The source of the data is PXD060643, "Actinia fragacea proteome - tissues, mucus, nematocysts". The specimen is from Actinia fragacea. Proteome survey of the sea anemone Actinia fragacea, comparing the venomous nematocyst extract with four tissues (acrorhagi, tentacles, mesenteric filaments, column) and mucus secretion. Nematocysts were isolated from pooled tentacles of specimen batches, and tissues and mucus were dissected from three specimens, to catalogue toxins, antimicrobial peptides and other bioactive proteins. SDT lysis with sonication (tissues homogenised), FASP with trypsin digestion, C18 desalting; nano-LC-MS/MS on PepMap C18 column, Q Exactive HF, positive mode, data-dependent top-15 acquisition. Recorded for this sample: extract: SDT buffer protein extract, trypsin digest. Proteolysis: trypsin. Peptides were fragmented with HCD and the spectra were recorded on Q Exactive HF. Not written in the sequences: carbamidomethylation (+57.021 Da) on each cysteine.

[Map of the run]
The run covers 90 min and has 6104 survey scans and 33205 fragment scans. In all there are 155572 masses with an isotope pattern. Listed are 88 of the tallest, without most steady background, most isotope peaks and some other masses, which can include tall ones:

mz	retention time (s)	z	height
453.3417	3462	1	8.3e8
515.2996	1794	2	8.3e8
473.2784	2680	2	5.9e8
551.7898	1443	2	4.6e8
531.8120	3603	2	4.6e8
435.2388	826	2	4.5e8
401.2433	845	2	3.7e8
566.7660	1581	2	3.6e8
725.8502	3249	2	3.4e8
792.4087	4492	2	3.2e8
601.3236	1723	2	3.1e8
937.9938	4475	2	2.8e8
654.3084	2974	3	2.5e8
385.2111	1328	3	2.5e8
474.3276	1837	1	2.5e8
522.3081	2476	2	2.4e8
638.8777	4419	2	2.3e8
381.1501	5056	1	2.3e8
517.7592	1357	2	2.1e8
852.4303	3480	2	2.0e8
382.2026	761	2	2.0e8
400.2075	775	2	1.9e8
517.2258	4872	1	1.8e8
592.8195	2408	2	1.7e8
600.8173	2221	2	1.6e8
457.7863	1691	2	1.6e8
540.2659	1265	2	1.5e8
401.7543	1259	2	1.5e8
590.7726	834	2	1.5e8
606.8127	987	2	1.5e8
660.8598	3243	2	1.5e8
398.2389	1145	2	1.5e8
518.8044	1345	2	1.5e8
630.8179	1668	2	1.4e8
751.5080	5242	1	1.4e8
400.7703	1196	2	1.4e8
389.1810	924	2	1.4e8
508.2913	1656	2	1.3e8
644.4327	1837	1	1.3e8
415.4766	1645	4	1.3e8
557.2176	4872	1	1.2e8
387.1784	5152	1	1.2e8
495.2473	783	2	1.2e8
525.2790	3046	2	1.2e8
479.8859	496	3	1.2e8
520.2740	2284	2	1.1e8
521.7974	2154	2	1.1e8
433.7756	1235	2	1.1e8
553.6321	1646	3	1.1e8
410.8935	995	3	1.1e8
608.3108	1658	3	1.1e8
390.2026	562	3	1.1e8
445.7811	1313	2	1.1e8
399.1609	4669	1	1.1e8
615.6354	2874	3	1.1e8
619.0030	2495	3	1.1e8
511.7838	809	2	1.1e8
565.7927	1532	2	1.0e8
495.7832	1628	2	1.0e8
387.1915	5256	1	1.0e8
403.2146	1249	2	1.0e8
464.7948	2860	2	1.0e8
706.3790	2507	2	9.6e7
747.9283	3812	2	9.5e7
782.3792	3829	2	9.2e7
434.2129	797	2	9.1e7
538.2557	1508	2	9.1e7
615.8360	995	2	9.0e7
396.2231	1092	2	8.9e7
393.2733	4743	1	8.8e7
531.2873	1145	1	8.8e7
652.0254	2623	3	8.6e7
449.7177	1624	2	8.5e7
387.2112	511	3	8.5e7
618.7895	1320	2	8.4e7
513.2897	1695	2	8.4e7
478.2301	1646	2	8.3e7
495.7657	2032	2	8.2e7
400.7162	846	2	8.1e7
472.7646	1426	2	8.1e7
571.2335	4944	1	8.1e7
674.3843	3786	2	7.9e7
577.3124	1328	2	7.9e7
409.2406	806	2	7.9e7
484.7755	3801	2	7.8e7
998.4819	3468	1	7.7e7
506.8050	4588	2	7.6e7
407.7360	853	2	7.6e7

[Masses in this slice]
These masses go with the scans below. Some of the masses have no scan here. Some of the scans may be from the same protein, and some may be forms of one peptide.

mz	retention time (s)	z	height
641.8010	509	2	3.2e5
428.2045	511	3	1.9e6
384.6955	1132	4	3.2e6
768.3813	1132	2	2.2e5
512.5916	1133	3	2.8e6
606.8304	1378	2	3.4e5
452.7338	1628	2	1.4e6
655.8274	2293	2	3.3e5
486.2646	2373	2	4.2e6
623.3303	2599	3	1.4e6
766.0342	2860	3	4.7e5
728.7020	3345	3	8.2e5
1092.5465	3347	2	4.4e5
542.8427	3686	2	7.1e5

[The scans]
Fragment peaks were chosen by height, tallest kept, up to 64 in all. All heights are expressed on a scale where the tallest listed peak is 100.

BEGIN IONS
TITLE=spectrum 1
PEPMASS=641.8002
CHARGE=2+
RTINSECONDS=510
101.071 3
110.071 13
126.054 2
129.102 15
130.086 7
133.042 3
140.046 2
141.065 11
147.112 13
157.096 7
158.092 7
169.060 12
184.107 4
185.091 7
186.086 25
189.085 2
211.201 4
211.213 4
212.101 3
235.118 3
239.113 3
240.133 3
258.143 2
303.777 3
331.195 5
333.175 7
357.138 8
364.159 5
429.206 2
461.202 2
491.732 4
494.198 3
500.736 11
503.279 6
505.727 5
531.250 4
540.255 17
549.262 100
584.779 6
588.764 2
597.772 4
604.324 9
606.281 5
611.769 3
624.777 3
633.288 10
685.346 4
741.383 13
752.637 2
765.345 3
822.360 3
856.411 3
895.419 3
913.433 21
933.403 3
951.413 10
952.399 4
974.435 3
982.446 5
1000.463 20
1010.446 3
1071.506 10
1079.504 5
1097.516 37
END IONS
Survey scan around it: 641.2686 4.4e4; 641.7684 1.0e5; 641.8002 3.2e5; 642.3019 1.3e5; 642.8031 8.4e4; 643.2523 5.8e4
Peak labels: 147.112 [y1 +K], 333.175 [y3 +GE], 503.279 [y5 +GL], 604.324 [y6 +T], 741.383 [y7 +H], 856.411 [y8 +D], 913.433 [y9 +G], 1000.463 [y10 +S], 500.736 [y10++], 1097.516 [y11 +P], 549.262 [y11++], 606.281 [y12++ +N], 186.086 [b2 +AN], 129.102 [y1-H2O], 130.086 [y1-NH3], 258.143 [y2-H2O], 895.419 [y9-H2O], 982.446 [y10-H2O], 491.732 [y10-H2O++], 1079.504 [y11-H2O], 540.255 [y11-H2O++], 597.772 [y12-NH3++], 169.060 [b2-NH3], 933.403 [b10-NH3], 158.092 [a2], 633.288 [precursor-NH3++], 157.096 [internal PS-CO], 184.107 [internal NP-CO], 185.091 [internal PS], 212.101 [internal NP], 239.113 [internal HT], 357.138 [internal PSGD], 494.198 [internal PSGDH], 110.071 [immonium H]
Proposed peptide: ANPSGDHTGLGEK
Chance of being right: 0.99
Source protein: Vinculin (LOC116293823, A0A6P8HPZ5, Actinia tenebrosa)

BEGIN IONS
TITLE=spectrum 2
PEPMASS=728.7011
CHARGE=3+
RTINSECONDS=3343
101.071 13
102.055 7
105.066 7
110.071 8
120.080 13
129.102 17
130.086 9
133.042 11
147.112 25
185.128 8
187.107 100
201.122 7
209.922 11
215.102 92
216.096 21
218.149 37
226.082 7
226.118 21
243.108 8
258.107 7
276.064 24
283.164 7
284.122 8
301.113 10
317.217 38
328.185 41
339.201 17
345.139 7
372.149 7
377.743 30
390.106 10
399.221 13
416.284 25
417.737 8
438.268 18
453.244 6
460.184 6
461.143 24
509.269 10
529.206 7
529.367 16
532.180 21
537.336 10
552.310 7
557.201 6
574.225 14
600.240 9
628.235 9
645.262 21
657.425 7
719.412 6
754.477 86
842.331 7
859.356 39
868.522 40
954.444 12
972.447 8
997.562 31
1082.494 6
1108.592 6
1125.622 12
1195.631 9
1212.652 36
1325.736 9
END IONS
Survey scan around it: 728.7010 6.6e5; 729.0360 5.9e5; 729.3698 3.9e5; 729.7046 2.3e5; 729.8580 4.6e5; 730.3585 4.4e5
Peak labels: 147.112 [y1 +K], 218.149 [y2 +A], 317.217 [y3 +V], 416.284 [y4 +V], 529.367 [y5 +L], 657.425 [y6 +Q], 754.477 [y7 +P], 377.743 [y7++], 868.522 [y8 +N], 997.562 [y9 +E], 1125.622 [y10 +Q], 1212.652 [y11 +S], 1325.736 [y12 +L], 215.102 [b2 +DV], 328.185 [b3 +L], 399.221 [b4 +A], 859.356 [b8], 972.447 [b9 +L], 129.102 [y1-H2O], 130.086 [y1-NH3], 201.122 [y2-NH3], 1108.592 [y10-NH3], 1195.631 [y11-NH3], 842.331 [b8-NH3], 187.107 [a2], 185.128 [internal LA], 216.096 [internal SQ], 226.118 [internal PQ], 258.107 [internal QE], 276.064 [internal CD], 301.113 [internal DNA], 339.201 [internal PQL], 345.139 [internal SQE], 372.149 [internal QEN], 390.106 [internal CDN], 438.268 [internal PQLV], 453.244 [internal NPQL], 460.184 [internal LACD], 461.143 [internal ACDN], 537.336 [internal PQLVV], 101.071 [immonium Q], 102.055 [immonium E], 133.042 [immonium C(cam)]
Proposed peptide: DVLACDNALSQENPQLVVAK
Chance of being right: 0.99
Source protein: Vinculin (LOC116293823, A0A6P8HPZ5, Actinia tenebrosa)

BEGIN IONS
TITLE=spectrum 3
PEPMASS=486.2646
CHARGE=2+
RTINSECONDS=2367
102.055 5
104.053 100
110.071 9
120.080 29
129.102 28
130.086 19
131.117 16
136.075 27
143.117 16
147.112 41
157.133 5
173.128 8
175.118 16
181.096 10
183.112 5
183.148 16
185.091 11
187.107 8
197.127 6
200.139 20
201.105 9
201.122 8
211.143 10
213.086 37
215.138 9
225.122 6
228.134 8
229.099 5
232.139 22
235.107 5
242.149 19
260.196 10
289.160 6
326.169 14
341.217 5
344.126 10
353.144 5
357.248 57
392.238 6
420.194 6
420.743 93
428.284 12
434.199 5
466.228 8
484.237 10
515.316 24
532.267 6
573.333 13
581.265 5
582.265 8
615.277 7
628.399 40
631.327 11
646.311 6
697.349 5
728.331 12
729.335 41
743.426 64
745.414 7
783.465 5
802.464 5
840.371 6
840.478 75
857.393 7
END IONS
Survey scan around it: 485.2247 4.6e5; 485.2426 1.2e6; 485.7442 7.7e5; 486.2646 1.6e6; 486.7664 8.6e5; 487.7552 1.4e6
Peak labels: 147.112 [y1 +K], 260.196 [y2 +I], 357.248 [y3 +P], 428.284 [y4 +A], 515.316 [y5 +S], 628.399 [y6 +L], 743.426 [y7 +D], 840.478 [y8 +P], 420.743 [y8++], 229.099 [b2 +MP], 344.126 [b3 +D], 615.277 [b6 +LSA], 129.102 [y1-H2O], 130.086 [y1-NH3], 201.105 [a2], 173.128 [internal LS-CO], 183.112 [internal LS-H2O], 183.148 [internal PI-CO], 185.091 [internal PD-CO], 201.122 [internal LS], 211.143 [internal PI], 213.086 [internal PD], 326.169 [internal PDL], 484.237 [internal PDLSA], 104.053 [immonium M]
Proposed peptide: MPDLSAPIK
Chance of being right: 0.99
Source protein: Vinculin (LOC116293823, A0A6P8HPZ5, Actinia tenebrosa)

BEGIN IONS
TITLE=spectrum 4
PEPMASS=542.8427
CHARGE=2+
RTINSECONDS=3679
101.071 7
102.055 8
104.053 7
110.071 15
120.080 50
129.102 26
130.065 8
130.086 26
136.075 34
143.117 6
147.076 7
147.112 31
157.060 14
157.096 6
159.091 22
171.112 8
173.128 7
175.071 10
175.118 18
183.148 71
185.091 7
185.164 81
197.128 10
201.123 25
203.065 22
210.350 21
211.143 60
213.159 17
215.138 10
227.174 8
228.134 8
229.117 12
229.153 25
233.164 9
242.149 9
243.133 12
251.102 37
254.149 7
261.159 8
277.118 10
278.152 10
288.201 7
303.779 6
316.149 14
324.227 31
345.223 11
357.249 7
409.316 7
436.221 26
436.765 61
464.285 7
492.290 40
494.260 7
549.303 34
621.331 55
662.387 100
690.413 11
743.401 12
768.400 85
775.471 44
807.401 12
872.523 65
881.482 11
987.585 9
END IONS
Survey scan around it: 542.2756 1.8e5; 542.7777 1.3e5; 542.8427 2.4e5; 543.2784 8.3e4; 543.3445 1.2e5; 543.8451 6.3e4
Peak labels: 147.112 [y1 +K], 278.152 [y2 +M], 436.221 [y4 +SA], 549.303 [y5 +I], 662.387 [y6 +L], 775.471 [y7 +L], 872.523 [y8 +P], 436.765 [y8++], 213.159 [b2 +LV], 129.102 [y1-H2O], 130.086 [y1-NH3], 185.164 [a2], 324.227 [internal PLL], 104.053 [immonium M]
Proposed peptide: LVPLLISAMK
Chance of being right: 0.99
Source protein: Vinculin (LOC116293823, A0A6P8HPZ5, Actinia tenebrosa)

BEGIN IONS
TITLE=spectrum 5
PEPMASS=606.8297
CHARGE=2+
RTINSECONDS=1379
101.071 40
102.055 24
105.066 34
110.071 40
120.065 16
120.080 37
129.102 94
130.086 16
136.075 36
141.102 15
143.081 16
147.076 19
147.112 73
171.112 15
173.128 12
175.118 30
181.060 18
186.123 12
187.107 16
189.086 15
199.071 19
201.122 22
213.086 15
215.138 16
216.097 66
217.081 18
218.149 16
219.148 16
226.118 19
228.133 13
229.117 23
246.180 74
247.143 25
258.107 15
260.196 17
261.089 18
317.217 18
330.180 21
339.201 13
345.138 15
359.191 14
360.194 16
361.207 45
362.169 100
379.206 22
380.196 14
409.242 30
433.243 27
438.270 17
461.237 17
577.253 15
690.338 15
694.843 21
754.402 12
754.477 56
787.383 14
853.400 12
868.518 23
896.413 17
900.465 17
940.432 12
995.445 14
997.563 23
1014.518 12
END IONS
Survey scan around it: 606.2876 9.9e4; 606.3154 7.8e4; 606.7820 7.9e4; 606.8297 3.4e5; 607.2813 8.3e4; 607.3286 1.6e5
Against scan 2, this peptide measures about 971.44 Da lighter. Shared peaks include scan 2's y1, y2, y3, y7, y8 and y9.
Peak labels: 147.112 [y1 +K], 218.149 [y2 +A], 317.217 [y3 +V], 754.477 [y7], 868.518 [y8 +N], 997.563 [y9 +E], 216.097 [b2 +SQ], 345.138 [b3 +E], 129.102 [y1-H2O], 130.086 [y1-NH3], 201.122 [y2-NH3], 199.071 [b2-NH3], 339.201 [internal PQL], 438.270 [internal PQLV], 101.071 [immonium Q], 102.055 [immonium E]
Proposed peptide: SQENPQLVVAK
Chance of being right: 0.99
Source protein: Vinculin (LOC116293823, A0A6P8HPZ5, Actinia tenebrosa)

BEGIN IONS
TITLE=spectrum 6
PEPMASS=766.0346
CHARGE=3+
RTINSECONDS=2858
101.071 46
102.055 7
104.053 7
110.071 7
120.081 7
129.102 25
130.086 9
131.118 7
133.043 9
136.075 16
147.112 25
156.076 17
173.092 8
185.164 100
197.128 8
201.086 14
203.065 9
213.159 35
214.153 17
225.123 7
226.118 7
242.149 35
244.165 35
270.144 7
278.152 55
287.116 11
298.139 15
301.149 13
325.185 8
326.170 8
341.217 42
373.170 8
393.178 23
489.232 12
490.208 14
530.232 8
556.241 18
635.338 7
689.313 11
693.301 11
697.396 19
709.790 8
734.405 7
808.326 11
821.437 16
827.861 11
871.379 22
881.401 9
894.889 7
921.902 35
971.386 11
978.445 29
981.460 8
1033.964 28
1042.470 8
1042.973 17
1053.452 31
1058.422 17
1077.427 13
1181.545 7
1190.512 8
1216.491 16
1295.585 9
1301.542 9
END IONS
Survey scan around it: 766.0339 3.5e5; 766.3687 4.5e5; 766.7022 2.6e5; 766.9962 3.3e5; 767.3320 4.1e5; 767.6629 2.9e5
Peak labels: 147.112 [y1 +K], 278.152 [y2 +M], 393.178 [y3 +D], 556.241 [y4 +Y], 881.401 [y7 +DPL], 1053.452 [y9 +GD], 1181.545 [y10 +K], 1295.585 [y11 +N], 827.861 [y14++ +TEE], 871.379 [y15++ +S], 921.902 [y16++ +T], 978.445 [y17++ +L], 1042.470 [y18++ +Q], 213.159 [b2 +VL], 341.217 [b3 +Q], 129.102 [y1-H2O], 130.086 [y1-NH3], 490.208 [y8-NH3++], 1033.964 [y18-NH3++], 185.164 [a2], 214.153 [internal LQ-CO], 242.149 [internal LQ], 301.149 [internal KGD], 326.170 [internal DPL], 489.232 [internal DPLY], 101.071 [immonium Q], 102.055 [immonium E], 104.053 [immonium M], 136.075 [immonium Y], 1042.973 [y18++ M+1]
Proposed peptide: VLQLTSTEENKGDDPLYDMK
Chance of being right: 0.99
Source protein: Vinculin (LOC116293823, A0A6P8HPZ5, Actinia tenebrosa)
Probable co-eluting peptide: AEINCVDNEDGTCSVDYLPK [z=3] - 201.086 [b2], 244.165 [y2], 635.338 [y5], 734.405 [y6], 821.437 [y7], 981.460 [y8]

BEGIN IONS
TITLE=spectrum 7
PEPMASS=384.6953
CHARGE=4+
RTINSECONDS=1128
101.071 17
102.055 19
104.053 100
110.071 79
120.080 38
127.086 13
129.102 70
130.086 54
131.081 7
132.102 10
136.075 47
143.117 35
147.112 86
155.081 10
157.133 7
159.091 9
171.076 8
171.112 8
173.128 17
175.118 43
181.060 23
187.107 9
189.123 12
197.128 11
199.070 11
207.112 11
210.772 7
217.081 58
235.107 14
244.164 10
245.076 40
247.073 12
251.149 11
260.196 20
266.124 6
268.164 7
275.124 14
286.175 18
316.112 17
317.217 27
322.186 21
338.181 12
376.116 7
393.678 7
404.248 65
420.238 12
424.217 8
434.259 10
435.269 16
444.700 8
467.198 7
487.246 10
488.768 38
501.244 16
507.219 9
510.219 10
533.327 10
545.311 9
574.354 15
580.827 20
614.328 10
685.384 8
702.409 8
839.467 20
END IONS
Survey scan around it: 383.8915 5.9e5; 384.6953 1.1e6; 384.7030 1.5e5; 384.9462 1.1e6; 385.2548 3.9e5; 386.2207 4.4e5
Peak labels: 147.112 [y1 +K], 260.196 [y2 +I], 317.217 [y3 +G], 404.248 [y4 +S], 574.354 [y6 +GI], 702.409 [y7 +Q], 839.467 [y8 +H], 420.238 [y8++], 488.768 [y9++ +H], 545.311 [y10++ +I], 580.827 [y11++ +A], 247.073 [b2 +MD], 376.116 [b3 +E], 510.219 [b9++], 129.102 [y1-H2O], 130.086 [y1-NH3], 685.384 [y7-NH3], 143.117 [internal GI-CO], 171.112 [internal GI], 217.081 [internal DE-CO], 245.076 [internal DE], 251.149 [internal IH], 266.124 [internal HQ], 275.124 [internal HH], 316.112 [internal DEA], 322.186 [internal AIH], 101.071 [immonium Q], 102.055 [immonium E], 104.053 [immonium M], 110.071 [immonium H]
Proposed peptide: MDEAIHHQGISGIK
Chance of being right: 0.99
Source protein: Vinculin (LOC116293823, A0A6P8HPZ5, Actinia tenebrosa)

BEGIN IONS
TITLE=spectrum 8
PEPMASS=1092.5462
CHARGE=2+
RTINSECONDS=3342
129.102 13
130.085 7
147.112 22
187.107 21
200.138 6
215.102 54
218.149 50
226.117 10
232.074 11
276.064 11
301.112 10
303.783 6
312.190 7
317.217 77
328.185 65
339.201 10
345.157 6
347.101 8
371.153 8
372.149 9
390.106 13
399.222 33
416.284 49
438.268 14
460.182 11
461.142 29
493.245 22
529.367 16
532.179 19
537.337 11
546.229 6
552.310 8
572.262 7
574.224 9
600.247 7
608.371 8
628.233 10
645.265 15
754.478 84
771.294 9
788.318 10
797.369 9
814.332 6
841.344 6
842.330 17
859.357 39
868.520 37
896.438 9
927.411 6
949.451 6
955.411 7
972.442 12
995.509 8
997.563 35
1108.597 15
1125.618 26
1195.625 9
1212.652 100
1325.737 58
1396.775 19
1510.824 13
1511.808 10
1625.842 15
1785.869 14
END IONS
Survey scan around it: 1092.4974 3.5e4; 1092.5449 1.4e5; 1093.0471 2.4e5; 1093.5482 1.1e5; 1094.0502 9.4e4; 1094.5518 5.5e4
Same neutral mass as scan 2, at another charge and at about the same time. Shared peaks include that scan's y4, y5, y7, y8, y9, y10, y11 and y12.
Peak labels: 147.112 [y1 +K], 218.149 [y2 +A], 317.217 [y3 +V], 416.284 [y4 +V], 529.367 [y5 +L], 754.478 [y7 +PQ], 868.520 [y8 +N], 997.563 [y9 +E], 1125.618 [y10 +Q], 1212.652 [y11 +S], 1325.737 [y12 +L], 1396.775 [y13 +A], 1510.824 [y14 +N], 1625.842 [y15 +D], 1785.869 [y16 +C], 215.102 [b2 +DV], 328.185 [b3 +L], 399.222 [b4 +A], 788.318 [b7 +CDN], 859.357 [b8 +A], 972.442 [b9 +L], 129.102 [y1-H2O], 130.085 [y1-NH3], 200.138 [y2-H2O], 1108.597 [y10-NH3], 1195.625 [y11-NH3], 771.294 [b7-NH3], 841.344 [b8-H2O], 842.330 [b8-NH3], 955.411 [b9-NH3], 187.107 [a2], 226.117 [internal PQ], 232.074 [internal AC], 276.064 [internal CD], 301.112 [internal DNA], 339.201 [internal PQL], 345.157 [internal LAC], 347.101 [internal ACD], 372.149 [internal QEN], 390.106 [internal CDN], 438.268 [internal PQLV], 460.182 [internal LACD], 461.142 [internal ACDN], 537.337 [internal PQLVV], 608.371 [internal PQLVVA]
Proposed peptide: DVLACDNALSQENPQLVVAK
Chance of being right: 0.99
Source protein: Vinculin (LOC116293823, A0A6P8HPZ5, Actinia tenebrosa)

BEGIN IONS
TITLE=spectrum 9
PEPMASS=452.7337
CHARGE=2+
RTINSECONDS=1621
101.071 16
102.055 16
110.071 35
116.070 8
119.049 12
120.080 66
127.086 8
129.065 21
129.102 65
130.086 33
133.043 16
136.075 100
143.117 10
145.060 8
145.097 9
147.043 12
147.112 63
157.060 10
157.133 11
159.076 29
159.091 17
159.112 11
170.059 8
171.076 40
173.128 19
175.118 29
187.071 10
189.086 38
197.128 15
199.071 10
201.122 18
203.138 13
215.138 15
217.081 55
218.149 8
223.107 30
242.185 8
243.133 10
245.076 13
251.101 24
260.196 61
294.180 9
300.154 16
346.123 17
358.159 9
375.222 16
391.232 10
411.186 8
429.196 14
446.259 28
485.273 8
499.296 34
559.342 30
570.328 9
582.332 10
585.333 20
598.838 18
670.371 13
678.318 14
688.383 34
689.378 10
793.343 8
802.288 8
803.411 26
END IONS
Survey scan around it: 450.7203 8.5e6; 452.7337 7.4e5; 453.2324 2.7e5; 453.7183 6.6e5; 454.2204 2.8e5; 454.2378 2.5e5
Peak labels: 147.112 [y1 +K], 260.196 [y2 +L], 375.222 [y3 +D], 446.259 [y4 +A], 559.342 [y5 +L], 688.383 [y6 +E], 803.411 [y7 +D], 217.081 [b2 +TD], 346.123 [b3 +E], 129.102 [y1-H2O], 130.086 [y1-NH3], 242.185 [y2-H2O], 670.371 [y6-H2O], 199.071 [b2-H2O], 189.086 [a2], 300.154 [internal LAD], 358.159 [internal DEL], 429.196 [internal DELA], 102.055 [immonium E]
Proposed peptide: TDELADLK
Chance of being right: 0.99
Source protein: Vinculin (LOC116293823, A0A6P8HPZ5, Actinia tenebrosa)

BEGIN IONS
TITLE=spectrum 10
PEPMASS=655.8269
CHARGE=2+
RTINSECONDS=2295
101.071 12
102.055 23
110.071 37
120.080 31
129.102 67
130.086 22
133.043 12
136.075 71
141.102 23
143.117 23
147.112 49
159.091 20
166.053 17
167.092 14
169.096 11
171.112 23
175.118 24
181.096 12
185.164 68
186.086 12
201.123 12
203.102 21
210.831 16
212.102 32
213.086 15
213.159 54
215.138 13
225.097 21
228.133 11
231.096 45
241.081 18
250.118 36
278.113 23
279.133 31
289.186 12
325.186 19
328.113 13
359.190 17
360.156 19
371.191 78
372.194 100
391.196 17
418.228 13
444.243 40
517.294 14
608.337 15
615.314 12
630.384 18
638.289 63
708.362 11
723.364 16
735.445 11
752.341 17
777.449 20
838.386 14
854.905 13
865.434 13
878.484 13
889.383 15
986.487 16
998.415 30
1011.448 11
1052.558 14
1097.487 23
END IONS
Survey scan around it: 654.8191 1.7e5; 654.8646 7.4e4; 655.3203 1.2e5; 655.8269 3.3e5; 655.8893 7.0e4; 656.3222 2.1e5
Peak labels: 147.112 [y1 +K], 289.186 [y3 +AA], 418.228 [y4 +E], 517.294 [y5 +V], 630.384 [y6 +L], 777.449 [y7 +F], 878.484 [y8 +T], 1052.558 [y10 +SS], 129.102 [y1-H2O], 130.086 [y1-NH3], 201.123 [y2-NH3], 241.081 [b2-H2O], 328.113 [b3-H2O], 102.055 [a1], 231.096 [a2], 120.080 [immonium F]
Proposed peptide: EESSTFLVEAAK
Chance of being right: 0.99
Source protein: Vinculin (LOC116293823, A0A6P8HPZ5, Actinia tenebrosa)

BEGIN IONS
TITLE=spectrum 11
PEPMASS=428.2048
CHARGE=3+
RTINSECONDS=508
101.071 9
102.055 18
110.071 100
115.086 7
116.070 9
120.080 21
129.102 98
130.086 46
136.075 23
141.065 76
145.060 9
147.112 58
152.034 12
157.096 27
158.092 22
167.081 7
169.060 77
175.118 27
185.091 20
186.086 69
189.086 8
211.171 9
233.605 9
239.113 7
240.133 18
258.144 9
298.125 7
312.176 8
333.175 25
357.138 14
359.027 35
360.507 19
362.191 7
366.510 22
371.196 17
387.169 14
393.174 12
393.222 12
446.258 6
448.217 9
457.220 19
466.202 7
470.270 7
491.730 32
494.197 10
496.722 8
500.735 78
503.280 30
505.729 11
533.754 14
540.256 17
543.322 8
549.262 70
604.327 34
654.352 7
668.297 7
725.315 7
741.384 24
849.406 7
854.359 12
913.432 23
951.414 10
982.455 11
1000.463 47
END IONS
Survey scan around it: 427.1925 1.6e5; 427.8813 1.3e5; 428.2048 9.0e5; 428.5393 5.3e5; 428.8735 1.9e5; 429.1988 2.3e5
The same neutral mass as scan 1, in a different charge state and at about the same time. Shared peaks include scan 1's y3, y5, y6, y7, y9, y10, y10++ and y11++.
Peak labels: 147.112 [y1 +K], 333.175 [y3 +GE], 446.258 [y4 +L], 503.280 [y5 +G], 604.327 [y6 +T], 741.384 [y7 +H], 371.196 [y7++], 913.432 [y9 +GD], 457.220 [y9++], 1000.463 [y10 +S], 500.735 [y10++], 549.262 [y11++ +P], 366.510 [y11+++], 186.086 [b2 +AN], 129.102 [y1-H2O], 130.086 [y1-NH3], 258.144 [y2-H2O], 362.191 [y7-H2O++], 448.217 [y9-H2O++], 982.455 [y10-H2O], 491.730 [y10-H2O++], 540.256 [y11-H2O++], 169.060 [b2-NH3], 158.092 [a2], 145.060 [internal SG], 157.096 [internal PS-CO], 167.081 [internal PS-H2O], 185.091 [internal PS], 239.113 [internal HT], 357.138 [internal PSGD], 494.197 [internal PSGDH], 102.055 [immonium E], 110.071 [immonium H]
Proposed peptide: ANPSGDHTGLGEK
Chance of being right: 0.99
Source protein: Vinculin (LOC116293823, A0A6P8HPZ5, Actinia tenebrosa)

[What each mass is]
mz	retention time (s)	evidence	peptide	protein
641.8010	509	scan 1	ANPSGDHTGLGEK	Vinculin (A0A6P8HPZ5)
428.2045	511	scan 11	ANPSGDHTGLGEK	Vinculin (A0A6P8HPZ5)
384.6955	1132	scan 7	MDEAIHHQGISGIK	Vinculin (A0A6P8HPZ5)
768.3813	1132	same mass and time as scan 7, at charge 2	MDEAIHHQGISGIK	Vinculin (A0A6P8HPZ5)
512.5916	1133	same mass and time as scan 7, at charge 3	MDEAIHHQGISGIK	Vinculin (A0A6P8HPZ5)
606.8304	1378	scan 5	SQENPQLVVAK	Vinculin (A0A6P8HPZ5)
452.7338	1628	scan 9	TDELADLK	Vinculin (A0A6P8HPZ5)
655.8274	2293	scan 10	EESSTFLVEAAK	Vinculin (A0A6P8HPZ5)
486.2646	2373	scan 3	MPDLSAPIK	Vinculin (A0A6P8HPZ5)
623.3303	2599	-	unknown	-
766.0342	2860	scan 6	VLQLTSTEENKGDDPLYDMK	Vinculin (A0A6P8HPZ5)
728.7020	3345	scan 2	DVLACDNALSQENPQLVVAK	Vinculin (A0A6P8HPZ5)
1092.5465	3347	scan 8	DVLACDNALSQENPQLVVAK	Vinculin (A0A6P8HPZ5)
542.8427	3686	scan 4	LVPLLISAMK	Vinculin (A0A6P8HPZ5)

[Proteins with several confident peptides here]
- Scans 1, 2, 3, 4, 5, 6, 7, 8, 9, 10 and 11: 9 peptides of Vinculin (LOC116293823, A0A6P8HPZ5, Actinia tenebrosa). These scans cover residues 36-44, 81-92, 200-209, 244-263, 363-376, 394-406, 441-448 and 623-642 of its 970 residues.